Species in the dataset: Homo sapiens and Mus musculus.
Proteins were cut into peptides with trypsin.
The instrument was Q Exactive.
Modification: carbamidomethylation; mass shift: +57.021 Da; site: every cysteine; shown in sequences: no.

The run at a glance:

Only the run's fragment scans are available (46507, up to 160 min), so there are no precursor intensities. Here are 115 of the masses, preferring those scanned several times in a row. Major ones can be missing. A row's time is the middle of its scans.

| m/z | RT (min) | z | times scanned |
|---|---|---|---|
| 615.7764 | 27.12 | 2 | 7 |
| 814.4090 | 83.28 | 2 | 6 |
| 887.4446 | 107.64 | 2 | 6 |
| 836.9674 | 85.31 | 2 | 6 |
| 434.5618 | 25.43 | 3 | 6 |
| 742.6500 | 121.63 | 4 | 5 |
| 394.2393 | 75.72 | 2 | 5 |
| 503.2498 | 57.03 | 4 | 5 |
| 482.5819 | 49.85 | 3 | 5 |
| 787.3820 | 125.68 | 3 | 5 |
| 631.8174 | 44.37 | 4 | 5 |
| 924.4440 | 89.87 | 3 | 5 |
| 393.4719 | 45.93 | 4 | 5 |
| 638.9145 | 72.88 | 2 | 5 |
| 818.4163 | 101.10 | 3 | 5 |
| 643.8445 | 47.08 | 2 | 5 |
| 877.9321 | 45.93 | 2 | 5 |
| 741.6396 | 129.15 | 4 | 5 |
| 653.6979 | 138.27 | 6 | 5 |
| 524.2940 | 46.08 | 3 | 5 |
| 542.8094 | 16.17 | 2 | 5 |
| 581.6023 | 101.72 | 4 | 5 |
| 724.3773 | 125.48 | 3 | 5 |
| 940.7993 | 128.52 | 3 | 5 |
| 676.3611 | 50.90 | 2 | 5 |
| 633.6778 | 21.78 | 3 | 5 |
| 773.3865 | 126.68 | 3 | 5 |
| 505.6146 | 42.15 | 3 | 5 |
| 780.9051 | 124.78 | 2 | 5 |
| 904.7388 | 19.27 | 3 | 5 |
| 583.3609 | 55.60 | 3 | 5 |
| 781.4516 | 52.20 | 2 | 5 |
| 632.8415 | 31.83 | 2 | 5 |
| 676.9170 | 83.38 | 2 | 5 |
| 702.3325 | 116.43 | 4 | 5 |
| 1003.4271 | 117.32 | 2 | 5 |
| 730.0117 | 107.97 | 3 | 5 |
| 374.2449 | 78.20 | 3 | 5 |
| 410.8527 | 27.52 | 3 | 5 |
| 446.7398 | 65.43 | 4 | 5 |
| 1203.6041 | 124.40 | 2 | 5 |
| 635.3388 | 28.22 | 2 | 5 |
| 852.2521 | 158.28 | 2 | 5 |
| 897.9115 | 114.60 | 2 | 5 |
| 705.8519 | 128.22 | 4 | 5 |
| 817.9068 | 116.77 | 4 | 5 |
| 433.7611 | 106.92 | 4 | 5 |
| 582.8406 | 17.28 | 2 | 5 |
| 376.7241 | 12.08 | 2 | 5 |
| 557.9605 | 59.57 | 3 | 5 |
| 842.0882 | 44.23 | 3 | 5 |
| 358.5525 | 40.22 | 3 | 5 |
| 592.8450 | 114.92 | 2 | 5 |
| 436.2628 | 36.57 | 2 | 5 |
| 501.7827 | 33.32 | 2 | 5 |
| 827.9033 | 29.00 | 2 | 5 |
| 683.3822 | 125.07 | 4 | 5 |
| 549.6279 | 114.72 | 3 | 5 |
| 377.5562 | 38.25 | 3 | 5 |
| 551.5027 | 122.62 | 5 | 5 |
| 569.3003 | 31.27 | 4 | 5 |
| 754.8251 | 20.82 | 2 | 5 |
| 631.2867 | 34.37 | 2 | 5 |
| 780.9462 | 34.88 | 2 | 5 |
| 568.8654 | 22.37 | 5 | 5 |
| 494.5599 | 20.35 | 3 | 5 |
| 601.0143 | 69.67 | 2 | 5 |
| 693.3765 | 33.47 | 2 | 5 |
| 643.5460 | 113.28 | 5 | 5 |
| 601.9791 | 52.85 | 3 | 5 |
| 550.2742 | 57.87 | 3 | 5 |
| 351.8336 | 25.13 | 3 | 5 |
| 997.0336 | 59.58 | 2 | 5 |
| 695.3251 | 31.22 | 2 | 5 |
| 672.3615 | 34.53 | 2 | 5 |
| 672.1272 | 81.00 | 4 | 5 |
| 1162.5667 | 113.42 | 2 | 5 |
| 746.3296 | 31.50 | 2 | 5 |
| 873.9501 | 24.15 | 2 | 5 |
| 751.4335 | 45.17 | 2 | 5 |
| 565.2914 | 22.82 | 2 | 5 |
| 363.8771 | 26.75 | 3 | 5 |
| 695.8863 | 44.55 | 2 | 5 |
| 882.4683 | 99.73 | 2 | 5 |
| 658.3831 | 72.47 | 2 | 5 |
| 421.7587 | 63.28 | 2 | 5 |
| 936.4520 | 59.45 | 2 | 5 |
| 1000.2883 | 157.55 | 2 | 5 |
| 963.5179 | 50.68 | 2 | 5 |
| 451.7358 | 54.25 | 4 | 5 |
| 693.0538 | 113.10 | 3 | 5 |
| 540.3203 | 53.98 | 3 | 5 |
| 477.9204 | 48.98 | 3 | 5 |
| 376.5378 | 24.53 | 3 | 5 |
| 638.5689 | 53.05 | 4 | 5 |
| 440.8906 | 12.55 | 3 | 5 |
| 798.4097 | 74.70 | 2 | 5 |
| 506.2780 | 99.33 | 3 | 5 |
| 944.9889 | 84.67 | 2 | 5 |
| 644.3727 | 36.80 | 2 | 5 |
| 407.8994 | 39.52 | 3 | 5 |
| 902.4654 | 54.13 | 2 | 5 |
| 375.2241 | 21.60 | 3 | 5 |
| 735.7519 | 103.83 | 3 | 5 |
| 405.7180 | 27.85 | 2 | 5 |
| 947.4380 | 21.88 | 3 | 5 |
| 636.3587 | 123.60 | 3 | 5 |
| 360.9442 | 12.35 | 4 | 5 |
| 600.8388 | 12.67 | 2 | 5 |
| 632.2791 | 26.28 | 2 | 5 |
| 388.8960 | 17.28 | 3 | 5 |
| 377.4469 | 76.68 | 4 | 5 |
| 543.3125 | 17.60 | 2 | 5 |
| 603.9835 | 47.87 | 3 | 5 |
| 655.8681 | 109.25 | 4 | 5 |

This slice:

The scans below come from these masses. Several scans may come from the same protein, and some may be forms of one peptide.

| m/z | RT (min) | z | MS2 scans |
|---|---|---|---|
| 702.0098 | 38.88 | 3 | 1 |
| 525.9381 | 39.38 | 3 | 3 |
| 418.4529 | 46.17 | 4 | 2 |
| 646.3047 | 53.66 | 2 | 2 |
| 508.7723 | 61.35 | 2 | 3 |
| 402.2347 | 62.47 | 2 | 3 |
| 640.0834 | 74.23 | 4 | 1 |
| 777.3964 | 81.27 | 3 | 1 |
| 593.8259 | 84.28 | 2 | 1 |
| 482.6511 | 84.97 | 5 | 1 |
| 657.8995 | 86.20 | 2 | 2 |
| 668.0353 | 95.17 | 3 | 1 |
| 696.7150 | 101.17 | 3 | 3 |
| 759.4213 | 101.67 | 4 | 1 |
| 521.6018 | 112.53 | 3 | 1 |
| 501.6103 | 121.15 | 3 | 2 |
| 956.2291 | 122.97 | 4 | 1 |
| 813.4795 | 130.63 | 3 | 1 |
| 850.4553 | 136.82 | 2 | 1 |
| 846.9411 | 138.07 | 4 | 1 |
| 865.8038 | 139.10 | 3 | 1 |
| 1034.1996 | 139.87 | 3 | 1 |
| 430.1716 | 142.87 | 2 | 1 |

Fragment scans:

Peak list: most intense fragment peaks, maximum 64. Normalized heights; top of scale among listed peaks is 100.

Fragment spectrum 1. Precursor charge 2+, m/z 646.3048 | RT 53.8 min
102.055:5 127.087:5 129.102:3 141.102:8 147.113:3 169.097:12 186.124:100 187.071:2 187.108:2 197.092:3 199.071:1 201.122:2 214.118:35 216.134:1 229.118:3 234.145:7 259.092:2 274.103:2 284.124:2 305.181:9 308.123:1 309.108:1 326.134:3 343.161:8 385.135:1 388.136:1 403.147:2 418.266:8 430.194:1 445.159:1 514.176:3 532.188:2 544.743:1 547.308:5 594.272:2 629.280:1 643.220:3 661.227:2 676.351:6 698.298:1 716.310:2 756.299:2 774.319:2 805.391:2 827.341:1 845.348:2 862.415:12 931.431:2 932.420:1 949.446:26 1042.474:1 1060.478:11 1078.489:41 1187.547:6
Best match: NVESGEEELASK
Conf.: almost certain
Also possible: n/a
Interpreted peaks:
102.055 5 Imm-E
127.087 5 none
129.102 3 y1-H2O
141.102 8 none
147.113 3 y1
169.097 12 none
186.124 100 a2
187.071 2 int. GE
187.108 2 none
197.092 3 b2-NH3
199.071 1 none
201.122 2 int. VE-CO
214.118 35 b2
216.134 1 y2-H2O
229.118 3 int. VE
234.145 7 y2
259.092 2 int. EE
274.103 2 int. ESG
284.124 2 none
305.181 9 y3
308.123 1 none
309.108 1 none
326.134 3 b3-NH3
343.161 8 b3
385.135 1 none
388.136 1 int. EEE
403.147 2 int. ESGE
418.266 8 y4
430.194 1 b4
445.159 1 int. GEEE
514.176 3 none
532.188 2 none
544.743 1 none
547.308 5 y5
594.272 2 none
629.280 1 none
643.220 3 none
661.227 2 none
676.351 6 y6
698.298 1 none
716.310 2 none
756.299 2 none
774.319 2 none
805.391 2 y7
827.341 1 none
845.348 2 none
862.415 12 y8
931.431 2 y9-H2O
932.420 1 y9-NH3
949.446 26 y9
1042.474 1 none
1060.478 11 y10-H2O
1078.489 41 y10
1187.547 6 none

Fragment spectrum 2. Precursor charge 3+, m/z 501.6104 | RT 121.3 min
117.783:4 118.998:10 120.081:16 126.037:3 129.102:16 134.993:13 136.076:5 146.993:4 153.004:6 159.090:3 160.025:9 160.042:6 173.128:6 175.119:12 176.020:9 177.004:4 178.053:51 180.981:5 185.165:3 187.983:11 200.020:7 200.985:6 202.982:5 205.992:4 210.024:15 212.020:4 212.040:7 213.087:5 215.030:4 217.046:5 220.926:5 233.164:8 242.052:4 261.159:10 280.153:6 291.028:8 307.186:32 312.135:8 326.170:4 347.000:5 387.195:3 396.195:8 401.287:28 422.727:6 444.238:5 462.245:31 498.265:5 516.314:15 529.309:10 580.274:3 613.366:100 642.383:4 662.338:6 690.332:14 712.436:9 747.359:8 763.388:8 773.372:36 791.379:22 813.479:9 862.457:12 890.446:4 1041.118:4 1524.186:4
Best match: RGFTPMTVPDLLR
Conf.: almost certain
Also possible: n/a
Interpreted peaks:
117.783 4 none
118.998 10 none
120.081 16 Imm-F
126.037 3 none
129.102 16 none
134.993 13 none
136.076 5 none
146.993 4 none
153.004 6 none
159.090 3 none
160.025 9 none
160.042 6 none
173.128 6 none
175.119 12 y1
176.020 9 none
177.004 4 none
178.053 51 none
180.981 5 none
185.165 3 none
187.983 11 none
200.020 7 none
200.985 6 none
202.982 5 none
205.992 4 none
210.024 15 none
212.020 4 none
212.040 7 none
213.087 5 int. PD
215.030 4 none
217.046 5 none
220.926 5 none
233.164 8 none
242.052 4 none
261.159 10 none
280.153 6 b5 2+
291.028 8 none
307.186 32 y5 2+
312.135 8 none
326.170 4 int. PDL
347.000 5 none
387.195 3 b7-H2O 2+
396.195 8 b7 2+
401.287 28 y3
422.727 6 none
444.238 5 b4-H2O
462.245 31 b4
498.265 5 none
516.314 15 y4
529.309 10 none
580.274 3 none
613.366 100 y5
642.383 4 none
662.338 6 a6
690.332 14 b6
712.436 9 y6
747.359 8 none
763.388 8 a7
773.372 36 b7-H2O
791.379 22 b7
813.479 9 y7
862.457 12 a8
890.446 4 b8
1041.118 4 none
1524.186 4 none

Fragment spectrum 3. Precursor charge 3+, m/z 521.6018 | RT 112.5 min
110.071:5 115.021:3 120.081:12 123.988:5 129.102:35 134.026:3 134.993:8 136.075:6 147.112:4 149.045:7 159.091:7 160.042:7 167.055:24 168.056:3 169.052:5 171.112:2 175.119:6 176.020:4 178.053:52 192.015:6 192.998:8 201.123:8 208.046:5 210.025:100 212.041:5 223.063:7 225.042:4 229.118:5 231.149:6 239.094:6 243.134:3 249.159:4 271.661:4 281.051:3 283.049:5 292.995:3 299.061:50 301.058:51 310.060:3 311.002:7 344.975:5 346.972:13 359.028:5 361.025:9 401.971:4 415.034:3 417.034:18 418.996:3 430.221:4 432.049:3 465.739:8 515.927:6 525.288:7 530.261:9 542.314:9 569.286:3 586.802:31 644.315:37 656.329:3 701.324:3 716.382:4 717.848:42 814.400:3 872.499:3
Best match: KFDIEAWMPGRGR
Conf.: almost certain
Also possible: n/a
Interpreted peaks:
110.071 5 none
115.021 3 none
120.081 12 Imm-F
123.988 5 none
129.102 35 none
134.026 3 none
134.993 8 none
136.075 6 none
147.112 4 none
149.045 7 none
159.091 7 Imm-W
160.042 7 none
167.055 24 none
168.056 3 none
169.052 5 none
171.112 2 none
175.119 6 y1
176.020 4 none
178.053 52 none
192.015 6 none
192.998 8 none
201.123 8 none
208.046 5 none
210.025 100 none
212.041 5 none
223.063 7 none
225.042 4 none
229.118 5 none
231.149 6 none
239.094 6 none
243.134 3 none
249.159 4 none
271.661 4 y5 2+
281.051 3 none
283.049 5 none
292.995 3 none
299.061 50 none
301.058 51 none
310.060 3 none
311.002 7 none
344.975 5 none
346.972 13 none
359.028 5 none
361.025 9 none
401.971 4 none
415.034 3 none
417.034 18 none
418.996 3 none
430.221 4 y7 2+
432.049 3 none
465.739 8 y8 2+
515.927 6 precursor-NH3 3+
525.288 7 y5-NH3
530.261 9 y9 2+
542.314 9 y5
569.286 3 none
586.802 31 y10 2+
644.315 37 y11 2+
656.329 3 y6-NH3
701.324 3 none
716.382 4 none
717.848 42 y12 2+
814.400 3 none
872.499 3 none

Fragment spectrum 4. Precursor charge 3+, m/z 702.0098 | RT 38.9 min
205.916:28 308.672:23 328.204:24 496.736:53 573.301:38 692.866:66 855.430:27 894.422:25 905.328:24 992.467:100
Best match: GSTKAQGPQQQPGSEGPSYAK picked at isotope +1
Conf.: about even
Also possible: n/a
Interpreted peaks:
205.916 28 none
308.672 23 none
328.204 24 none
496.736 53 y10 2+
573.301 38 b6
692.866 66 none
855.430 27 b9
894.422 25 none
905.328 24 none
992.467 100 y10

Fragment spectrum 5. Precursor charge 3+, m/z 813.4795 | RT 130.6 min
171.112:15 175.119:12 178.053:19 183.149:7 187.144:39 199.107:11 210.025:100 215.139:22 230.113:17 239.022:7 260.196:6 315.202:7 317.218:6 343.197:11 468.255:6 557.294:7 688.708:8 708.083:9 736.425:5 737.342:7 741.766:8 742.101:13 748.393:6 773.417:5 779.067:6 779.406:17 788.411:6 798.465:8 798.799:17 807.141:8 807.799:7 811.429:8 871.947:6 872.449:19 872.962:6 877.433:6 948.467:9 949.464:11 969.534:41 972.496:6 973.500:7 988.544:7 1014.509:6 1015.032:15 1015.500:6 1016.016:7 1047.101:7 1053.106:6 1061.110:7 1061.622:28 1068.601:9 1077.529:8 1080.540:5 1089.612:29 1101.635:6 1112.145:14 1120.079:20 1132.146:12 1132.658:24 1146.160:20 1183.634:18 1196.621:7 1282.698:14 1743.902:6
Best match: TLTPLGREQAELTGLRLASLGLK picked at isotope +1
Conf.: highly likely
Also possible: n/a
Interpreted peaks:
171.112 15 none
175.119 12 none
178.053 19 none
183.149 7 none
187.144 39 a2
199.107 11 none
210.025 100 none
215.139 22 b2
230.113 17 none
239.022 7 none
260.196 6 y2
315.202 7 none
317.218 6 y3
343.197 11 none
468.255 6 none
557.294 7 none
688.708 8 none
708.083 9 y20 3+
736.425 5 none
737.342 7 none
741.766 8 y21 3+
742.101 13 y21 3+ isotope
748.393 6 none
773.417 5 none
779.067 6 none
779.406 17 none
788.411 6 none
798.465 8 none
798.799 17 none
807.141 8 precursor-H2O 3+
807.799 7 none
811.429 8 none
871.947 6 none
872.449 19 none
872.962 6 none
877.433 6 none
948.467 9 none
949.464 11 none
969.534 41 none
972.496 6 none
973.500 7 none
988.544 7 none
1014.509 6 none
1015.032 15 none
1015.500 6 none
1016.016 7 none
1047.101 7 none
1053.106 6 y20-NH3 2+
1061.110 7 b20 2+
1061.622 28 y20 2+
1068.601 9 none
1077.529 8 none
1080.540 5 none
1089.612 29 b21 2+
1101.635 6 none
1112.145 14 y21 2+
1120.079 20 none
1132.146 12 none
1132.658 24 none
1146.160 20 b22 2+
1183.634 18 none
1196.621 7 b11
1282.698 14 none
1743.902 6 none

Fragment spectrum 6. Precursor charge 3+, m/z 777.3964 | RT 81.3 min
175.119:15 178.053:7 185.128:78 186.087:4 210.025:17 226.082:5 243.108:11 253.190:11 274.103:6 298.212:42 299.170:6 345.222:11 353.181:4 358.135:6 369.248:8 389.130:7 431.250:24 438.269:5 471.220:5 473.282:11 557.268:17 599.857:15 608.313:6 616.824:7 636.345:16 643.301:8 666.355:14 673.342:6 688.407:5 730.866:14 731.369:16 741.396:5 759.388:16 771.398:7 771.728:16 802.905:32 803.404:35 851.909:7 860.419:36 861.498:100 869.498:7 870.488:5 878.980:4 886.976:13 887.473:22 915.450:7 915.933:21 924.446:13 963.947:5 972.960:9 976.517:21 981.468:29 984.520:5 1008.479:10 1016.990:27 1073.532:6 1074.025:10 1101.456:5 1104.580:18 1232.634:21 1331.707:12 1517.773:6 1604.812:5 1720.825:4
Best match: ALLANQDSGEVQQDPKYQGLR
Conf.: almost certain
Also possible: n/a
Interpreted peaks:
175.119 15 y1
178.053 7 none
185.128 78 b2
186.087 4 int. AN
210.025 17 none
226.082 5 none
243.108 11 int. NQ
253.190 11 none
274.103 6 int. SGE
298.212 42 b3
299.170 6 int. LAN
345.222 11 y3
353.181 4 none
358.135 6 int. NQD
369.248 8 b4
389.130 7 int. DSGE
431.250 24 y7 2+
438.269 5 none
471.220 5 int. VQQD
473.282 11 y4
557.268 17 none
599.857 15 none
608.313 6 y10-NH3 2+
616.824 7 y10 2+
636.345 16 y5
643.301 8 none
666.355 14 y11 2+
673.342 6 none
688.407 5 none
730.866 14 none
731.369 16 none
741.396 5 none
759.388 16 y13 2+
771.398 7 precursor-H2O 3+
771.728 16 precursor-NH3 3+
802.905 32 y14 2+
803.404 35 y14 2+ isotope
851.909 7 y15-NH3 2+
860.419 36 y15 2+
861.498 100 y7
869.498 7 none
870.488 5 none
878.980 4 none
886.976 13 none
887.473 22 none
915.450 7 y16-H2O 2+
915.933 21 y16-NH3 2+
924.446 13 y16 2+
963.947 5 none
972.960 9 y17-NH3 2+
976.517 21 y8
981.468 29 y17 2+
984.520 5 none
1008.479 10 y18-NH3 2+
1016.990 27 y18 2+
1073.532 6 y19 2+
1074.025 10 y19 2+ isotope
1101.456 5 none
1104.580 18 y9
1232.634 21 y10
1331.707 12 y11
1517.773 6 y13
1604.812 5 y14
1720.825 4 none
Likely also present: GRIDDLRYQIDDKPNNQIR [z=3] - b5 557.268, y6 741.396, y7 869.498, y8 984.520

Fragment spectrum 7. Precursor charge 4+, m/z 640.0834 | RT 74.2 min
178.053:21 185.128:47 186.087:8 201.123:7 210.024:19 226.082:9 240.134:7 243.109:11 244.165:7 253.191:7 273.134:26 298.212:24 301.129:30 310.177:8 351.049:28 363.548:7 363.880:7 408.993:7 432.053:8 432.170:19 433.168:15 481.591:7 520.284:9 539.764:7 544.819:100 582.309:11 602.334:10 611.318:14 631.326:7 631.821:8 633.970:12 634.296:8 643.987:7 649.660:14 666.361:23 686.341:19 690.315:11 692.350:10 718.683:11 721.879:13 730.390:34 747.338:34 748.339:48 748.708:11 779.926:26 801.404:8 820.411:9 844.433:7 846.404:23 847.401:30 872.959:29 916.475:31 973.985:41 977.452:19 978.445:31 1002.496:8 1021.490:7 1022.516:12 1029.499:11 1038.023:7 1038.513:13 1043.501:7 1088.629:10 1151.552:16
Relative to scan 6, this peptide measures about 227.14 Da heavier. The peaks in common include that scan's b2 and b3. Shifted by that mass, divided by the ion's charge: scan 6's y7 to 1088.629 (y9 here), y7 2+ to 544.819 (y9 2+ here), y10 2+ to 730.390 (y12 2+ here), y11 2+ to 779.926 (y13 2+ here), y13 2+ to 872.959 (y15 2+ here).
Best match: ALLANQDSGEVQQDPKYQGLRAR
Conf.: almost certain
Also possible: n/a
Interpreted peaks:
178.053 21 none
185.128 47 b2
186.087 8 int. AN
201.123 7 none
210.024 19 none
226.082 9 none
240.134 7 none
243.109 11 int. NQ
244.165 7 none
253.191 7 none
273.134 26 none
298.212 24 b3
301.129 30 none
310.177 8 none
351.049 28 none
363.548 7 y9 3+
363.880 7 y9 3+ isotope
408.993 7 none
432.053 8 none
432.170 19 none
433.168 15 none
481.591 7 none
520.284 9 y13 3+
539.764 7 none
544.819 100 y9 2+
582.309 11 y15 3+
602.334 10 y10 2+
611.318 14 y16 3+
631.326 7 none
631.821 8 none
633.970 12 none
634.296 8 none
643.987 7 none
649.660 14 y17 3+
666.361 23 y11 2+
686.341 19 none
690.315 11 none
692.350 10 y18 3+
718.683 11 none
721.879 13 y12-NH3 2+
730.390 34 y12 2+
747.338 34 none
748.339 48 none
748.708 11 none
779.926 26 y13 2+
801.404 8 none
820.411 9 none
844.433 7 none
846.404 23 none
847.401 30 none
872.959 29 y15 2+
916.475 31 y16 2+
973.985 41 y17 2+
977.452 19 none
978.445 31 none
1002.496 8 none
1021.490 7 none
1022.516 12 none
1029.499 11 y18-NH3 2+
1038.023 7 y18 2+
1038.513 13 none
1043.501 7 none
1088.629 10 y9
1151.552 16 none

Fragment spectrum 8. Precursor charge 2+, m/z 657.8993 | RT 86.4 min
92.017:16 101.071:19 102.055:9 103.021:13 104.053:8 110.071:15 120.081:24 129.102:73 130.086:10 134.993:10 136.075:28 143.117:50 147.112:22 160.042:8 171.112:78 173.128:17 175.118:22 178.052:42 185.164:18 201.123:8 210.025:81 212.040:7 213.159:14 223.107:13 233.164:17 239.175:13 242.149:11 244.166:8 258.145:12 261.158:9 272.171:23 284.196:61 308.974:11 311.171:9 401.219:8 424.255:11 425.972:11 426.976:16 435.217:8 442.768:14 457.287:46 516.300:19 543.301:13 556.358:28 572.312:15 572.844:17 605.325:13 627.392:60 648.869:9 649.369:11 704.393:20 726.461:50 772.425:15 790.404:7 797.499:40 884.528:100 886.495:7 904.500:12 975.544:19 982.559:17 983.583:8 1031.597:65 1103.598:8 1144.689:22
Best match: AVLFSAVAVGKPR
Conf.: almost certain
Also possible: n/a
Interpreted peaks:
92.017 16 none
101.071 19 none
102.055 9 none
103.021 13 none
104.053 8 none
110.071 15 none
120.081 24 Imm-F
129.102 73 none
130.086 10 none
134.993 10 none
136.075 28 none
143.117 50 a2
147.112 22 none
160.042 8 none
171.112 78 b2
173.128 17 none
175.118 22 y1
178.052 42 none
185.164 18 int. VL-CO
201.123 8 none
210.025 81 none
212.040 7 none
213.159 14 int. VL
223.107 13 none
233.164 17 int. LF-CO
239.175 13 none
242.149 11 int. AVA
244.166 8 none
258.145 12 int. SAV
261.158 9 int. LF
272.171 23 y2
284.196 61 b3
308.974 11 none
311.171 9 none
401.219 8 none
424.255 11 none
425.972 11 none
426.976 16 none
435.217 8 none
442.768 14 y9 2+
457.287 46 y4
516.300 19 y10 2+
543.301 13 none
556.358 28 y5
572.312 15 none
572.844 17 y11 2+
605.325 13 none
627.392 60 y6
648.869 9 none
649.369 11 none
704.393 20 none
726.461 50 y7
772.425 15 none
790.404 7 none
797.499 40 y8
884.528 100 y9
886.495 7 none
904.500 12 none
975.544 19 none
982.559 17 none
983.583 8 none
1031.597 65 y10
1103.598 8 none
1144.689 22 y11

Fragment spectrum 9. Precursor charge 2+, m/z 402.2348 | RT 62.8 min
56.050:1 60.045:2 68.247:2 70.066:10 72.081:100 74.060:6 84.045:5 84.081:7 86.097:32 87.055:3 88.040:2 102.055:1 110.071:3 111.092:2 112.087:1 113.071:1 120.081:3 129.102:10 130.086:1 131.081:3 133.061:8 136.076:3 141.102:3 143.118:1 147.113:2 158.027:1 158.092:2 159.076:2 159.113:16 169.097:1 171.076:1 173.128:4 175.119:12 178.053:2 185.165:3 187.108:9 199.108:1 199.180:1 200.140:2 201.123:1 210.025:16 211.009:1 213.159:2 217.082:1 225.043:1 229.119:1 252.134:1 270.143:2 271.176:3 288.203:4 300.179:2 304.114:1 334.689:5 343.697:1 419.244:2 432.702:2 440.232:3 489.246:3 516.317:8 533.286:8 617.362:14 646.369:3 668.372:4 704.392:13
Best match: VSTDLLR
Conf.: almost certain
Also possible: n/a
Interpreted peaks:
56.050 1 none
60.045 2 Imm-S
68.247 2 none
70.066 10 none
72.081 100 Imm-V
74.060 6 Imm-T
84.045 5 none
84.081 7 none
86.097 32 Imm-L/I
87.055 3 none
88.040 2 Imm-D
102.055 1 none
110.071 3 none
111.092 2 none
112.087 1 Imm-R-NH3
113.071 1 none
120.081 3 none
129.102 10 none
130.086 1 none
131.081 3 none
133.061 8 none
136.076 3 none
141.102 3 none
143.118 1 none
147.113 2 none
158.027 1 none
158.092 2 y1-NH3
159.076 2 none
159.113 16 a2
169.097 1 b2-H2O
171.076 1 none
173.128 4 none
175.119 12 y1
178.053 2 none
185.165 3 none
187.108 9 b2
199.108 1 none
199.180 1 none
200.140 2 none
201.123 1 int. DL-CO
210.025 16 none
211.009 1 none
213.159 2 none
217.082 1 int. TD
225.043 1 none
229.119 1 int. DL
252.134 1 none
270.143 2 b3-H2O
271.176 3 y2-NH3
288.203 4 y2
300.179 2 y5-H2O 2+
304.114 1 int. STD
334.689 5 none
343.697 1 y6-H2O 2+
419.244 2 none
432.702 2 none
440.232 3 none
489.246 3 none
516.317 8 y4
533.286 8 none
617.362 14 y5
646.369 3 none
668.372 4 none
704.392 13 y6

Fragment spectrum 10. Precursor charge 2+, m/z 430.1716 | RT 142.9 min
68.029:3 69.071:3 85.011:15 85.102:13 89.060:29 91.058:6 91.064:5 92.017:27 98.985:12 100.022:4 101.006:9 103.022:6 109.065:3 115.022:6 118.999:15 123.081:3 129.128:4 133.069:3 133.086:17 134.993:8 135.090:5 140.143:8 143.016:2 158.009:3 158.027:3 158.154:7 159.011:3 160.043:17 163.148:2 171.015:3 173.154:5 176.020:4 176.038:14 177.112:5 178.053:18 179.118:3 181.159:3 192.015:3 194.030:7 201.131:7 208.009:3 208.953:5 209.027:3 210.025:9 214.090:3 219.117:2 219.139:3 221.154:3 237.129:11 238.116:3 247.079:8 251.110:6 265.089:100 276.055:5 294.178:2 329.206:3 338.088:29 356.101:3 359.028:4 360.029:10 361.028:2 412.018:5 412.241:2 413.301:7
Best match: not identified

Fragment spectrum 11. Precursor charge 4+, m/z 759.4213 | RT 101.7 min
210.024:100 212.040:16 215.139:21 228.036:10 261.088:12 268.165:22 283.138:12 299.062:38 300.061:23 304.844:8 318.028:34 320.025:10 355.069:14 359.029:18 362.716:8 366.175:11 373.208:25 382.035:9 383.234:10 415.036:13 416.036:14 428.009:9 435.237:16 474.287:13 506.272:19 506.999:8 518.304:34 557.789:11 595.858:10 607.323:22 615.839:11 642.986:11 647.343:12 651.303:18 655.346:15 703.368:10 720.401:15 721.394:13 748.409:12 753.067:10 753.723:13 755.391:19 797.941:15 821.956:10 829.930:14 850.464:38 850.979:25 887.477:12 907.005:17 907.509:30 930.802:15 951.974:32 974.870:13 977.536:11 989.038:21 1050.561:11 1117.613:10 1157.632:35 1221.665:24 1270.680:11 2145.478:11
Best match: ITAPTHVPLQYIGPNQPRKPGLPGQPAVS picked at isotope +1
Conf.: highly likely
Also possible: n/a
Interpreted peaks:
210.024 100 none
212.040 16 none
215.139 21 b2
228.036 10 none
261.088 12 none
268.165 22 b3-H2O
283.138 12 int. PGQ
299.062 38 none
300.061 23 none
304.844 8 none
318.028 34 none
320.025 10 none
355.069 14 none
359.029 18 none
362.716 8 none
366.175 11 none
373.208 25 y4
382.035 9 none
383.234 10 b4
415.036 13 none
416.036 14 none
428.009 9 none
435.237 16 int. PTHV
474.287 13 none
506.272 19 none
506.999 8 none
518.304 34 none
557.789 11 none
595.858 10 none
607.323 22 none
615.839 11 none
642.986 11 none
647.343 12 none
651.303 18 none
655.346 15 y7
703.368 10 none
720.401 15 b7
721.394 13 none
748.409 12 none
753.067 10 none
753.723 13 none
755.391 19 none
797.941 15 none
821.956 10 y16 2+
829.930 14 none
850.464 38 y17 2+
850.979 25 none
887.477 12 none
907.005 17 y18 2+
907.509 30 y18 2+ isotope
930.802 15 none
951.974 32 none
974.870 13 none
977.536 11 none
989.038 21 none
1050.561 11 none
1117.613 10 none
1157.632 35 y22 2+
1221.665 24 b11
1270.680 11 none
2145.478 11 none

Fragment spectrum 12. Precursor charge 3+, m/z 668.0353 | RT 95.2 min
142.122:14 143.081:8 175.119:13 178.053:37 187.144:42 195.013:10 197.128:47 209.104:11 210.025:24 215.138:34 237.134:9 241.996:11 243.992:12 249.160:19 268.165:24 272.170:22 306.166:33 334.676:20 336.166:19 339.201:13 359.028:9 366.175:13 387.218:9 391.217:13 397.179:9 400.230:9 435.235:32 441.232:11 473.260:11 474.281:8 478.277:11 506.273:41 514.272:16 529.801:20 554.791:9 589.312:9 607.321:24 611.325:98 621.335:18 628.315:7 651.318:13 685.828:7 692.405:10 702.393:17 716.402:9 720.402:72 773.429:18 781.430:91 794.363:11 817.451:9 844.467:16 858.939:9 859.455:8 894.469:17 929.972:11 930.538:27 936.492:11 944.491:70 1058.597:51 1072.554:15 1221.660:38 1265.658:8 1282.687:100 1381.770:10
Best match: ITAPTHVPLQYIGPNQPR
Conf.: almost certain
Also possible: n/a
Interpreted peaks:
142.122 14 none
143.081 8 none
175.119 13 y1
178.053 37 none
187.144 42 a2
195.013 10 none
197.128 47 b2-H2O
209.104 11 none
210.025 24 none
215.138 34 b2
237.134 9 int. HV
241.996 11 none
243.992 12 none
249.160 19 none
268.165 24 b3-H2O
272.170 22 y2
306.166 33 y5 2+
334.676 20 y6 2+
336.166 19 int. PTH
339.201 13 int. PLQ
359.028 9 none
366.175 13 none
387.218 9 none
391.217 13 y7 2+
397.179 9 int. GPNQ
400.230 9 y3
435.235 32 int. PTHV
441.232 11 none
473.260 11 none
474.281 8 none
478.277 11 none
506.273 41 none
514.272 16 y4
529.801 20 b10 2+
554.791 9 none
589.312 9 none
607.321 24 none
611.325 98 y5
621.335 18 b6
628.315 7 none
651.318 13 y6-NH3
685.828 7 none
692.405 10 a7
702.393 17 b7-H2O
716.402 9 none
720.402 72 b7
773.429 18 none
781.430 91 y7
794.363 11 none
817.451 9 b8
844.467 16 none
858.939 9 none
859.455 8 none
894.469 17 none
929.972 11 none
930.538 27 b9
936.492 11 y17-NH3 2+
944.491 70 y8
1058.597 51 b10
1072.554 15 y9
1221.660 38 b11
1265.658 8 y11-NH3
1282.687 100 y11
1381.770 10 none

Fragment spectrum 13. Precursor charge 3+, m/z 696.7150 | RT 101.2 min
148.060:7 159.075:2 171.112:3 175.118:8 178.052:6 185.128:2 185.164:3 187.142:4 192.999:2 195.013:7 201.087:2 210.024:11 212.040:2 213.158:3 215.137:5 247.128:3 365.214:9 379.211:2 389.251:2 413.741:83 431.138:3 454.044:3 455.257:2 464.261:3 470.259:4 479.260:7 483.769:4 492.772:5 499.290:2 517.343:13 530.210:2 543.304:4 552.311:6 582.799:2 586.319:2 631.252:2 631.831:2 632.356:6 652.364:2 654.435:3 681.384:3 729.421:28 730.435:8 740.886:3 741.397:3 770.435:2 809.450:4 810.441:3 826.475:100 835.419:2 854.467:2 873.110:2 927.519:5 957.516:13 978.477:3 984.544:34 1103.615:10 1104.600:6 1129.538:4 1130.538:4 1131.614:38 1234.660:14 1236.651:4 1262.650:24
Best match: VALRTLGDTGFMPPDKITR
Conf.: almost certain
Also possible: n/a
Interpreted peaks:
148.060 7 none
159.075 2 int. TG
171.112 3 b2
175.118 8 y1
178.052 6 none
185.128 2 int. AL
185.164 3 none
187.142 4 int. TL-CO
192.999 2 none
195.013 7 none
201.087 2 none
210.024 11 none
212.040 2 none
213.158 3 none
215.137 5 int. TL
247.128 3 none
365.214 9 y6 2+
379.211 2 none
389.251 2 y3
413.741 83 b8 2+
431.138 3 none
454.044 3 none
455.257 2 b9-H2O 2+
464.261 3 b9 2+
470.259 4 y8-H2O 2+
479.260 7 y8 2+
483.769 4 b10-H2O 2+
492.772 5 b10 2+
499.290 2 none
517.343 13 y4
530.210 2 none
543.304 4 none
552.311 6 none
582.799 2 none
586.319 2 none
631.252 2 none
631.831 2 b12 2+
632.356 6 none
652.364 2 int. PPDKIT
654.435 3 b6
681.384 3 none
729.421 28 y6
730.435 8 none
740.886 3 none
741.397 3 none
770.435 2 none
809.450 4 b8-NH3
810.441 3 none
826.475 100 b8
835.419 2 none
854.467 2 none
873.110 2 none
927.519 5 b9
957.516 13 y8
978.477 3 none
984.544 34 b10
1103.615 10 a11
1104.600 6 none
1129.538 4 none
1130.538 4 none
1131.614 38 b11
1234.660 14 a12
1236.651 4 none
1262.650 24 b12

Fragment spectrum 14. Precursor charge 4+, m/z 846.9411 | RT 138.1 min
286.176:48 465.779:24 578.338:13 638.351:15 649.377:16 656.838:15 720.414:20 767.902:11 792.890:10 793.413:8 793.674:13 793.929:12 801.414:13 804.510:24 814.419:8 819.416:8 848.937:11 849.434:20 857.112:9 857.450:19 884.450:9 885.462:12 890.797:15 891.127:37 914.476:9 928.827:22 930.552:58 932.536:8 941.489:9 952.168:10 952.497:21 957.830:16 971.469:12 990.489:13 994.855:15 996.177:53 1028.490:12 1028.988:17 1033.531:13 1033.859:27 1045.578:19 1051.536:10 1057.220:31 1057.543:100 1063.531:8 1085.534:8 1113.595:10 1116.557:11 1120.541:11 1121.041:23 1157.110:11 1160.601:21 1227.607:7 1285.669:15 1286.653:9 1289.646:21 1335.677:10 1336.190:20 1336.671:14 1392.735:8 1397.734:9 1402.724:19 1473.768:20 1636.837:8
Best match: TIALN(+0.98)GVEDVRTVLEHYALEDDPLAAFKQR
Conf.: more likely than not
Also possible: TIALNGVEDVRTVLEHYALEDDPLAAFKQR picked at isotope +1, less likely
The extra dalton could be deamidation or an isotope peak.
Interpreted peaks (top candidate):
286.176 48 b3
465.779 24 y8 2+
578.338 13 y4
638.351 15 none
649.377 16 y5
656.838 15 none
720.414 20 y6
767.902 11 none
792.890 10 none
793.413 8 y28 4+
793.674 13 none
793.929 12 none
801.414 13 none
804.510 24 none
814.419 8 none
819.416 8 none
848.937 11 none
849.434 20 none
857.112 9 none
857.450 19 none
884.450 9 none
885.462 12 none
890.797 15 none
891.127 37 none
914.476 9 none
928.827 22 none
930.552 58 y8
932.536 8 none
941.489 9 none
952.168 10 none
952.497 21 none
957.830 16 y25 3+
971.469 12 none
990.489 13 none
994.855 15 none
996.177 53 y26 3+
1028.490 12 none
1028.988 17 none
1033.531 13 none
1033.859 27 y27 3+
1045.578 19 y9
1051.536 10 none
1057.220 31 none
1057.543 100 y28 3+
1063.531 8 none
1085.534 8 none
1113.595 10 none
1116.557 11 none
1120.541 11 none
1121.041 23 none
1157.110 11 none
1160.601 21 y10
1227.607 7 none
1285.669 15 none
1286.653 9 none
1289.646 21 y11
1335.677 10 none
1336.190 20 none
1336.671 14 none
1392.735 8 none
1397.734 9 none
1402.724 19 y12
1473.768 20 y13
1636.837 8 y14

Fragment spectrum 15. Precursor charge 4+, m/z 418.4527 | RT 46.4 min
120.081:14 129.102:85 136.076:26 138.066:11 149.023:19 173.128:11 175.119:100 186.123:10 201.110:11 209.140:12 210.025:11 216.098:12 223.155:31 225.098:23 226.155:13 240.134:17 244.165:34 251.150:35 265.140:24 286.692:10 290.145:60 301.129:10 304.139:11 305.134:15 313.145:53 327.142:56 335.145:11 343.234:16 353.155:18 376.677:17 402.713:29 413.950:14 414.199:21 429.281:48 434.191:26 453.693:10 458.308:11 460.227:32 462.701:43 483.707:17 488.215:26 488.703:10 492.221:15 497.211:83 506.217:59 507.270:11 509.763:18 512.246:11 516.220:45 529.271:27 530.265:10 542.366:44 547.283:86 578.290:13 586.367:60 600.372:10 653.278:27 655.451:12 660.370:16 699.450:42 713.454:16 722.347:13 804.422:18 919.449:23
Best match: HSQYHVDGSLEKDR
Conf.: almost certain
Also possible: n/a
Interpreted peaks:
120.081 14 none
129.102 85 none
136.076 26 Imm-Y
138.066 11 none
149.023 19 none
173.128 11 none
175.119 100 y1
186.123 10 none
201.110 11 y3-NH3 2+
209.140 12 none
210.025 11 none
216.098 12 int. SQ
223.155 31 none
225.098 23 b2
226.155 13 none
240.134 17 none
244.165 34 none
251.150 35 none
265.140 24 y4-H2O 2+
286.692 10 none
290.145 60 y2
301.129 10 int. YH
304.139 11 none
305.134 15 none
313.145 53 none
327.142 56 b5 2+
335.145 11 b3-H2O
343.234 16 none
353.155 18 b3
376.677 17 b6 2+
402.713 29 y7 2+
413.950 14 precursor-H2O 4+
414.199 21 precursor-NH3 4+
429.281 48 none
434.191 26 b7 2+
453.693 10 b8-H2O 2+
458.308 11 none
460.227 32 y8 2+
462.701 43 b8 2+
483.707 17 none
488.215 26 none
488.703 10 none
492.221 15 none
497.211 83 b9-H2O 2+
506.217 59 b9 2+
507.270 11 none
509.763 18 y9 2+
512.246 11 none
516.220 45 b4
529.271 27 y4-H2O
530.265 10 none
542.366 44 none
547.283 86 y4
578.290 13 y10 2+
586.367 60 none
600.372 10 none
653.278 27 b5
655.451 12 none
660.370 16 y5
699.450 42 none
713.454 16 none
722.347 13 none
804.422 18 y7
919.449 23 y8

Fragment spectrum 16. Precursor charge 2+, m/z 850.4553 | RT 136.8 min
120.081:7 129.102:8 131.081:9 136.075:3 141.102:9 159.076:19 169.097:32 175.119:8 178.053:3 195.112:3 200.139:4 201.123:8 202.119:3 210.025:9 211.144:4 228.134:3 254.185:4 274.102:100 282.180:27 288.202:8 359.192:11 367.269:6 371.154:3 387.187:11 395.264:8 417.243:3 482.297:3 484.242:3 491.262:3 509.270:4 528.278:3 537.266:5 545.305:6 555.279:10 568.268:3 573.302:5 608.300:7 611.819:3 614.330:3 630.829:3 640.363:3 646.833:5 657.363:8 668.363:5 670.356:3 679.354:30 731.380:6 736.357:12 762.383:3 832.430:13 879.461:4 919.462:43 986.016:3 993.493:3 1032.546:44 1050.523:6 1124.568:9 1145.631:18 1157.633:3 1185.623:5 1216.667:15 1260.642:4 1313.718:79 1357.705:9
Best match: SADLPAIISTWQELR
Conf.: almost certain
Also possible: n/a
Interpreted peaks:
120.081 7 none
129.102 8 none
131.081 9 a2
136.075 3 none
141.102 9 int. PA-CO
159.076 19 b2
169.097 32 int. PA
175.119 8 y1
178.053 3 none
195.112 3 none
200.139 4 none
201.123 8 int. IS
202.119 3 none
210.025 9 none
211.144 4 int. LP
228.134 3 none
254.185 4 none
274.102 100 b3
282.180 27 int. LPA
288.202 8 y2
359.192 11 a4
367.269 6 none
371.154 3 none
387.187 11 b4
395.264 8 int. LPAI
417.243 3 y3
482.297 3 int. PAIIS
484.242 3 b5
491.262 3 none
509.270 4 none
528.278 3 y4-NH3
537.266 5 b6-H2O
545.305 6 y4
555.279 10 b6
568.268 3 none
573.302 5 none
608.300 7 none
611.819 3 none
614.330 3 none
630.829 3 none
640.363 3 a7
646.833 5 none
657.363 8 y11 2+
668.363 5 b7
670.356 3 none
679.354 30 none
731.380 6 y5
736.357 12 none
762.383 3 none
832.430 13 y6
879.461 4 none
919.462 43 y7
986.016 3 none
993.493 3 none
1032.546 44 y8
1050.523 6 none
1124.568 9 none
1145.631 18 y9
1157.633 3 none
1185.623 5 none
1216.667 15 y10
1260.642 4 none
1313.718 79 y11
1357.705 9 none

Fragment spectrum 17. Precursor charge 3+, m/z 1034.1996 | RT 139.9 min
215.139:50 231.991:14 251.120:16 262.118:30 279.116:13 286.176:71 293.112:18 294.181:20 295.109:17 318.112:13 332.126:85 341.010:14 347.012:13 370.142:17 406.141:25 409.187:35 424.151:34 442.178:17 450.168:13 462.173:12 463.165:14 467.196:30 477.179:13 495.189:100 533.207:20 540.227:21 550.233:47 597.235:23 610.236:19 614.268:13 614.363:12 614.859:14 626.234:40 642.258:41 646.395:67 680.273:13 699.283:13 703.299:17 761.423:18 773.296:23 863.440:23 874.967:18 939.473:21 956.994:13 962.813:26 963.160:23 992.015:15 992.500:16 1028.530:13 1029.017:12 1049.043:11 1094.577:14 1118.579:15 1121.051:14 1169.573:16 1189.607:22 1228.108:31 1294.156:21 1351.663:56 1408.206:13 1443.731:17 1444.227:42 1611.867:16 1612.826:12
Best match: TIALN(+0.98)GVEDVRTVLEHYALEDDPLAAFK
Conf.: highly likely
Also possible: n/a
Interpreted peaks:
215.139 50 b2
231.991 14 none
251.120 16 none
262.118 30 none
279.116 13 none
286.176 71 b3
293.112 18 none
294.181 20 y2
295.109 17 none
318.112 13 none
332.126 85 none
341.010 14 none
347.012 13 none
370.142 17 none
406.141 25 none
409.187 35 none
424.151 34 none
442.178 17 none
450.168 13 none
462.173 12 none
463.165 14 none
467.196 30 none
477.179 13 none
495.189 100 none
533.207 20 none
540.227 21 none
550.233 47 none
597.235 23 none
610.236 19 none
614.268 13 none
614.363 12 none
614.859 14 none
626.234 40 none
642.258 41 none
646.395 67 y6
680.273 13 none
699.283 13 none
703.299 17 none
761.423 18 y7
773.296 23 none
863.440 23 none
874.967 18 b16 2+
939.473 21 none
956.994 13 none
962.813 26 none
963.160 23 none
992.015 15 b18 2+
992.500 16 none
1028.530 13 precursor-NH3 3+
1029.017 12 none
1049.043 11 none
1094.577 14 none
1118.579 15 y10
1121.051 14 none
1169.573 16 none
1189.607 22 y11
1228.108 31 b22 2+
1294.156 21 y23 2+
1351.663 56 y24 2+
1408.206 13 y25 2+
1443.731 17 y26 2+
1444.227 42 y26 2+ isotope
1611.867 16 b15
1612.826 12 none

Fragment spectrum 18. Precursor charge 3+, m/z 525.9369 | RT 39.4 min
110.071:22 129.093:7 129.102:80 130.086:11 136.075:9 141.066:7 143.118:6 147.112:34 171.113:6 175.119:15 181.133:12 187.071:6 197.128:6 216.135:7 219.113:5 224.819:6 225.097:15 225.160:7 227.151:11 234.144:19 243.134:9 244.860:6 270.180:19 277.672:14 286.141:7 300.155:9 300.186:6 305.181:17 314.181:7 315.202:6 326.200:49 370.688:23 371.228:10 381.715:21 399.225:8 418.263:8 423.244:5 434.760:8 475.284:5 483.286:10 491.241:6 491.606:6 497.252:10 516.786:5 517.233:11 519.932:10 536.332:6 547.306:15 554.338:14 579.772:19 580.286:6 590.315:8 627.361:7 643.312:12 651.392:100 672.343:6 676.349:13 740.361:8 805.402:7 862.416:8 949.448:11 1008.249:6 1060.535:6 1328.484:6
Against scan 1, the neutral mass is about 284.19 Da heavier. Shared peaks include scan 1's y1, y2, y3, y4, y5, y6, y8 and y9. Moved by the same mass: that scan's b3 to 627.361 (b5 here).
Best match: KRNVESGEEELASK
Conf.: almost certain
Also possible: n/a
Interpreted peaks:
110.071 22 none
129.093 7 none
129.102 80 y1-H2O
130.086 11 y1-NH3
136.075 9 none
141.066 7 none
143.118 6 none
147.112 34 y1
171.113 6 none
175.119 15 none
181.133 12 none
187.071 6 none
197.128 6 none
216.135 7 y2-H2O
219.113 5 none
224.819 6 none
225.097 15 none
225.160 7 none
227.151 11 none
234.144 19 y2
243.134 9 none
244.860 6 none
270.180 19 none
277.672 14 none
286.141 7 none
300.155 9 none
300.186 6 none
305.181 17 y3
314.181 7 b5 2+
315.202 6 none
326.200 49 none
370.688 23 none
371.228 10 none
381.715 21 none
399.225 8 none
418.263 8 y4
423.244 5 none
434.760 8 none
475.284 5 none
483.286 10 none
491.241 6 none
491.606 6 none
497.252 10 none
516.786 5 none
517.233 11 none
519.932 10 precursor-H2O 3+
536.332 6 none
547.306 15 y5
554.338 14 none
579.772 19 b10 2+
580.286 6 none
590.315 8 none
627.361 7 b5
643.312 12 none
651.392 100 none
672.343 6 none
676.349 13 y6
740.361 8 none
805.402 7 none
862.416 8 y8
949.448 11 y9
1008.249 6 none
1060.535 6 none
1328.484 6 none
Likely also present: VGLEPPPGKR [z=2] - y1 175.119, b3 270.180, b4 399.225, y5 554.338, y6 651.392

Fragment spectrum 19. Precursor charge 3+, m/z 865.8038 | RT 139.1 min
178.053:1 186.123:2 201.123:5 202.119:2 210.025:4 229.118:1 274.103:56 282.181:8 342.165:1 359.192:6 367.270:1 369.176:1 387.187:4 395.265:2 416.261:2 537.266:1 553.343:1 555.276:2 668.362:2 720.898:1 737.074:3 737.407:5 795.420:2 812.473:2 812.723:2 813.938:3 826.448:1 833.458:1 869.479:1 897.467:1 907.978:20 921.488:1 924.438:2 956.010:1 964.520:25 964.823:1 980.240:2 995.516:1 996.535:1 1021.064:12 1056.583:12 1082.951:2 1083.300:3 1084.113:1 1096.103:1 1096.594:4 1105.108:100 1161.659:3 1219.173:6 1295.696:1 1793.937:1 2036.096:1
Relative to scan 16, this peptide measures about 895.49 Da heavier. Shared peaks include that scan's b3, b4, b6 and b7. Moved by the same mass, divided by the ion's charge: that scan's y11 2+ to 1105.108 (y18 2+ here).
Best match: SADLPAIISTWQELRQLQEQIR
Conf.: highly likely
Also possible: n/a
Interpreted peaks:
178.053 1 none
186.123 2 none
201.123 5 int. IS
202.119 2 none
210.025 4 none
229.118 1 int. DL
274.103 56 b3
282.181 8 int. LPA
342.165 1 none
359.192 6 a4
367.270 1 none
369.176 1 b4-H2O
387.187 4 b4
395.265 2 int. LPAI
416.261 2 y3
537.266 1 b6-H2O
553.343 1 none
555.276 2 b6
668.362 2 b7
720.898 1 y11 2+
737.074 3 none
737.407 5 none
795.420 2 none
812.473 2 none
812.723 2 none
813.938 3 y12 2+
826.448 1 none
833.458 1 none
869.479 1 none
897.467 1 none
907.978 20 y14 2+
921.488 1 none
924.438 2 none
956.010 1 y15-NH3 2+
964.520 25 y15 2+
964.823 1 none
980.240 2 none
995.516 1 none
996.535 1 none
1021.064 12 y16 2+
1056.583 12 y17 2+
1082.951 2 none
1083.300 3 none
1084.113 1 none
1096.103 1 y18-H2O 2+
1096.594 4 y18-NH3 2+
1105.108 100 y18 2+
1161.659 3 y19 2+
1219.173 6 y20 2+
1295.696 1 y10-NH3
1793.937 1 none
2036.096 1 none

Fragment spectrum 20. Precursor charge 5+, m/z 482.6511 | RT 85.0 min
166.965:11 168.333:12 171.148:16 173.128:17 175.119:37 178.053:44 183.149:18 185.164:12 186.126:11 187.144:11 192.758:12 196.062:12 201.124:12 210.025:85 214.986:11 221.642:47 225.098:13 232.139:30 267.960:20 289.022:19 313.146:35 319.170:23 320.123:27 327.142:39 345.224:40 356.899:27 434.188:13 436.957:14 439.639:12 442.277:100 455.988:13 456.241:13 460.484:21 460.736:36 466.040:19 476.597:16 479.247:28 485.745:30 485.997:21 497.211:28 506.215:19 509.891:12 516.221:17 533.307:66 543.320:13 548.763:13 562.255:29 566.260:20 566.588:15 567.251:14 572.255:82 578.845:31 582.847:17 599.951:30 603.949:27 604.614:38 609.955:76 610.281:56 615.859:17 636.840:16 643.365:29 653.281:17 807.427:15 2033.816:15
Compared with scan 15, this peptide measures about 738.44 Da heavier. Recurring here: that scan's b2, b4, b5, b5 2+, b7 2+, b9 2+ and y1.
Best match: HSQYHVDGSLEKDRTLTPLGR
Conf.: almost certain
Also possible: n/a
Interpreted peaks:
166.965 11 none
168.333 12 none
171.148 16 none
173.128 17 none
175.119 37 y1
178.053 44 none
183.149 18 none
185.164 12 none
186.126 11 none
187.144 11 none
192.758 12 none
196.062 12 none
201.124 12 none
210.025 85 none
214.986 11 none
221.642 47 y4 2+
225.098 13 b2
232.139 30 y2
267.960 20 none
289.022 19 none
313.146 35 none
319.170 23 none
320.123 27 none
327.142 39 b5 2+
345.224 40 y3
356.899 27 none
434.188 13 b7 2+
436.957 14 none
439.639 12 none
442.277 100 y4
455.988 13 none
456.241 13 none
460.484 21 none
460.736 36 none
466.040 19 none
476.597 16 none
479.247 28 precursor-NH3 5+
485.745 30 none
485.997 21 none
497.211 28 b9-H2O 2+
506.215 19 b9 2+
509.891 12 none
516.221 17 b4
533.307 66 none
543.320 13 y5
548.763 13 none
562.255 29 none
566.260 20 none
566.588 15 none
567.251 14 none
572.255 82 none
578.845 31 y10 2+
582.847 17 none
599.951 30 none
603.949 27 none
604.614 38 none
609.955 76 none
610.281 56 none
615.859 17 none
636.840 16 none
643.365 29 y11 2+
653.281 17 b5
807.427 15 none
2033.816 15 none

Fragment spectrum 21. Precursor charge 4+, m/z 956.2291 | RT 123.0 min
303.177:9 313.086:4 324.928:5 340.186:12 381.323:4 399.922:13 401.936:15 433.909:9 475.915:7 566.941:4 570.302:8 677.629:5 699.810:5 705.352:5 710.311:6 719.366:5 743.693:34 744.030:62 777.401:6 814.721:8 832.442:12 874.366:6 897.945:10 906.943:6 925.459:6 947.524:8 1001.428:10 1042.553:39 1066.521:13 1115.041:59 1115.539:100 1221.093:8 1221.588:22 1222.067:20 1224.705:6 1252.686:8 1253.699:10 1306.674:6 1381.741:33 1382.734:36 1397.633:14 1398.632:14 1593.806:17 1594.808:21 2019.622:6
Best match: VSTDLLREGAPIEPDPPVSHWKPEAVQYYEDGAR
Conf.: highly likely
Also possible: n/a
Interpreted peaks:
303.177 9 y3
313.086 4 none
324.928 5 none
340.186 12 int. PIE
381.323 4 none
399.922 13 none
401.936 15 none
433.909 9 none
475.915 7 none
566.941 4 none
570.302 8 b11 2+
677.629 5 none
699.810 5 none
705.352 5 none
710.311 6 y6
719.366 5 none
743.693 34 y19 3+
744.030 62 y19 3+ isotope
777.401 6 none
814.721 8 none
832.442 12 none
874.366 6 none
897.945 10 none
906.943 6 none
925.459 6 none
947.524 8 none
1001.428 10 y8
1042.553 39 b10
1066.521 13 y18 2+
1115.041 59 y19 2+
1115.539 100 y19 2+ isotope
1221.093 8 y21 2+
1221.588 22 y21 2+ isotope
1222.067 20 none
1224.705 6 none
1252.686 8 b12
1253.699 10 b12 isotope
1306.674 6 none
1381.741 33 b13
1382.734 36 b13 isotope
1397.633 14 y12
1398.632 14 y12 isotope
1593.806 17 b15
1594.808 21 b15 isotope
2019.622 6 none

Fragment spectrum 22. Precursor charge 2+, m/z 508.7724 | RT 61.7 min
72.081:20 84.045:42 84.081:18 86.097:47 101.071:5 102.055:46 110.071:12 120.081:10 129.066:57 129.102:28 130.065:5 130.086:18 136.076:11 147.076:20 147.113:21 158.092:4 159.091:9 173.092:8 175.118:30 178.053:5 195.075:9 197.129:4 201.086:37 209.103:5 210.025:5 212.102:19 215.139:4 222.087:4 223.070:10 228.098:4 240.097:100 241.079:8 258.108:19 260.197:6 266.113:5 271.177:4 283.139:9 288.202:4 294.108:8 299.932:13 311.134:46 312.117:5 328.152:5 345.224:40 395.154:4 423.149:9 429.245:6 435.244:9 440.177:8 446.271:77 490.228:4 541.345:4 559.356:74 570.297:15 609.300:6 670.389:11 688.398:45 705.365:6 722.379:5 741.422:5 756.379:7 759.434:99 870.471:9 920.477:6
Best match: EQAELTGLR
Conf.: almost certain
Also possible: n/a
Interpreted peaks:
72.081 20 none
84.045 42 Imm-E-H2O
84.081 18 none
86.097 47 Imm-L/I
101.071 5 Imm-Q
102.055 46 a1
110.071 12 none
120.081 10 none
129.066 57 none
129.102 28 none
130.065 5 none
130.086 18 none
136.076 11 none
147.076 20 none
147.113 21 none
158.092 4 y1-NH3
159.091 9 none
173.092 8 int. AE-CO
175.118 30 y1
178.053 5 none
195.075 9 none
197.129 4 int. LT-H2O
201.086 37 int. AE
209.103 5 none
210.025 5 none
212.102 19 none
215.139 4 int. LT
222.087 4 none
223.070 10 none
228.098 4 none
240.097 100 b2-H2O
241.079 8 b2-NH3
258.108 19 b2
260.197 6 none
266.113 5 none
271.177 4 y2-NH3
283.139 9 none
288.202 4 y2
294.108 8 none
299.932 13 none
311.134 46 b3-H2O
312.117 5 b3-NH3
328.152 5 none
345.224 40 y3
395.154 4 none
423.149 9 none
429.245 6 y4-NH3
435.244 9 y8-H2O 2+
440.177 8 b4-H2O
446.271 77 y4
490.228 4 none
541.345 4 y5-H2O
559.356 74 y5
570.297 15 none
609.300 6 none
670.389 11 y6-H2O
688.398 45 y6
705.365 6 none
722.379 5 none
741.422 5 y7-H2O
756.379 7 none
759.434 99 y7
870.471 9 y8-NH3
920.477 6 none

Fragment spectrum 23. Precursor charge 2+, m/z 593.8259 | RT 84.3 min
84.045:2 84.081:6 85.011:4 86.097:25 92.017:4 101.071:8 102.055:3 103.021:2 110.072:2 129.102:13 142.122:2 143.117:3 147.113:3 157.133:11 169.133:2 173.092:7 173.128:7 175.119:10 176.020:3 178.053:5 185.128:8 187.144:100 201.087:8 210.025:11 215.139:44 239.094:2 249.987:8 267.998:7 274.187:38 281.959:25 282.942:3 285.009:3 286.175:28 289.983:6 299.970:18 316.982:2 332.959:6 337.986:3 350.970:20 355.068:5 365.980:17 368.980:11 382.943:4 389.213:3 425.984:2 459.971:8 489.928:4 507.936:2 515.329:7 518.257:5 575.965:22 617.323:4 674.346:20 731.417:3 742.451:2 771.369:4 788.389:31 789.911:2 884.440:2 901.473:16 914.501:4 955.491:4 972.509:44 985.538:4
Best match: TIALNGVEDVR
Conf.: almost certain
Also possible: n/a
Interpreted peaks:
84.045 2 Imm-E-H2O
84.081 6 none
85.011 4 none
86.097 25 Imm-L/I
92.017 4 none
101.071 8 none
102.055 3 Imm-E
103.021 2 none
110.072 2 none
129.102 13 none
142.122 2 none
143.117 3 none
147.113 3 none
157.133 11 int. IA-CO
169.133 2 none
173.092 7 none
173.128 7 none
175.119 10 y1
176.020 3 none
178.053 5 none
185.128 8 int. IA
187.144 100 a2
201.087 8 none
210.025 11 none
215.139 44 b2
239.094 2 none
249.987 8 none
267.998 7 none
274.187 38 y2
281.959 25 none
282.942 3 none
285.009 3 none
286.175 28 b3
289.983 6 none
299.970 18 none
316.982 2 none
332.959 6 none
337.986 3 none
350.970 20 none
355.068 5 none
365.980 17 none
368.980 11 none
382.943 4 none
389.213 3 y3
425.984 2 none
459.971 8 none
489.928 4 none
507.936 2 none
515.329 7 none
518.257 5 y4
575.965 22 none
617.323 4 y5
674.346 20 y6
731.417 3 none
742.451 2 none
771.369 4 y7-NH3
788.389 31 y7
789.911 2 none
884.440 2 y8-NH3
901.473 16 y8
914.501 4 none
955.491 4 y9-NH3
972.509 44 y9
985.538 4 none
Likely also present: AEAGDNLGALVR [z=2] - b2 201.087, y5 515.329, y7 742.451, y9 914.501, y10 985.538

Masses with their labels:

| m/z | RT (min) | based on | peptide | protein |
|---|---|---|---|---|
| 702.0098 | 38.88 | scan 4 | GSTKAQGPQQQPGSEGPSYAK picked at isotope +1 (uncertain) | TIMM50, if the peptide is right |
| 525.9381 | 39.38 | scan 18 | KRNVESGEEELASK | PGAM5 |
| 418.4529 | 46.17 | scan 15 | HSQYHVDGSLEKDR | PGAM5 |
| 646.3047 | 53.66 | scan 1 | NVESGEEELASK | PGAM5 |
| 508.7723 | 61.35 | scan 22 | EQAELTGLR | PGAM5 |
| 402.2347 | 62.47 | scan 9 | VSTDLLR | PGAM5 |
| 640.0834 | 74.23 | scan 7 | ALLANQDSGEVQQDPKYQGLRAR | SARS2 |
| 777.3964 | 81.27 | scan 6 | ALLANQDSGEVQQDPKYQGLR | SARS2 |
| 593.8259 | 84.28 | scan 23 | TIALNGVEDVR | TIMM50 |
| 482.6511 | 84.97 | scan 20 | HSQYHVDGSLEKDRTLTPLGR | PGAM5 |
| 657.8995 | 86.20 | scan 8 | AVLFSAVAVGKPR | PGAM5 |
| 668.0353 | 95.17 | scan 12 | ITAPTHVPLQYIGPNQPR | SARS2 |
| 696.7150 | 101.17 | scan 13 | VALRTLGDTGFMPPDKITR | PGAM5 |
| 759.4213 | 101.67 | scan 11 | ITAPTHVPLQYIGPNQPRKPGLPGQPAVS picked at isotope +1 | SARS2 |
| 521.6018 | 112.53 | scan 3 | KFDIEAWMPGRGR | SARS2 |
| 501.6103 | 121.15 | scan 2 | RGFTPMTVPDLLR | SARS2 |
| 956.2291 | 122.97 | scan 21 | VSTDLLREGAPIEPDPPVSHWKPEAVQYYEDGAR | PGAM5 |
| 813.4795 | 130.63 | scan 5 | TLTPLGREQAELTGLRLASLGLK picked at isotope +1 | PGAM5 |
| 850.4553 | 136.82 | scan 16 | SADLPAIISTWQELR | SARS2 |
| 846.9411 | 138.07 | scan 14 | TIALN(+0.98)GVEDVRTVLEHYALEDDPLAAFKQR (uncertain) | TIMM50, if the peptide is right |
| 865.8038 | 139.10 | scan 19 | SADLPAIISTWQELRQLQEQIR | SARS2 |
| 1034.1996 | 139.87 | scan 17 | TIALN(+0.98)GVEDVRTVLEHYALEDDPLAAFK | TIMM50 |
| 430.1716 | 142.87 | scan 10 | no label | - |

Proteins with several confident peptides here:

- Scans 1, 5, 8, 9, 13, 15, 18, 20, 21 and 22: 10 peptides of Serine/threonine-protein phosphatase PGAM5, mitochondrial (PGAM5, Q96HS1). These scans cover residues 20-32, 75-88, 105-141, 170-203 and 270-288 of its 289 residues.
- Scans 2, 3, 6, 7, 11, 12, 16 and 19: 8 peptides of Serine--tRNA ligase, mitochondrial (SARS2, Q9NP81). These scans cover residues 83-104, 119-141, 253-265, 403-415 and 490-518 of its 518 residues.
- Scans 17 and 23: 2 peptides of Mitochondrial import inner membrane translocase subunit TIM50 (TIMM50, Q3ZCQ8). These scans cover residues 285-312 of its 353 residues. Scans 4 and 14 may belong here too.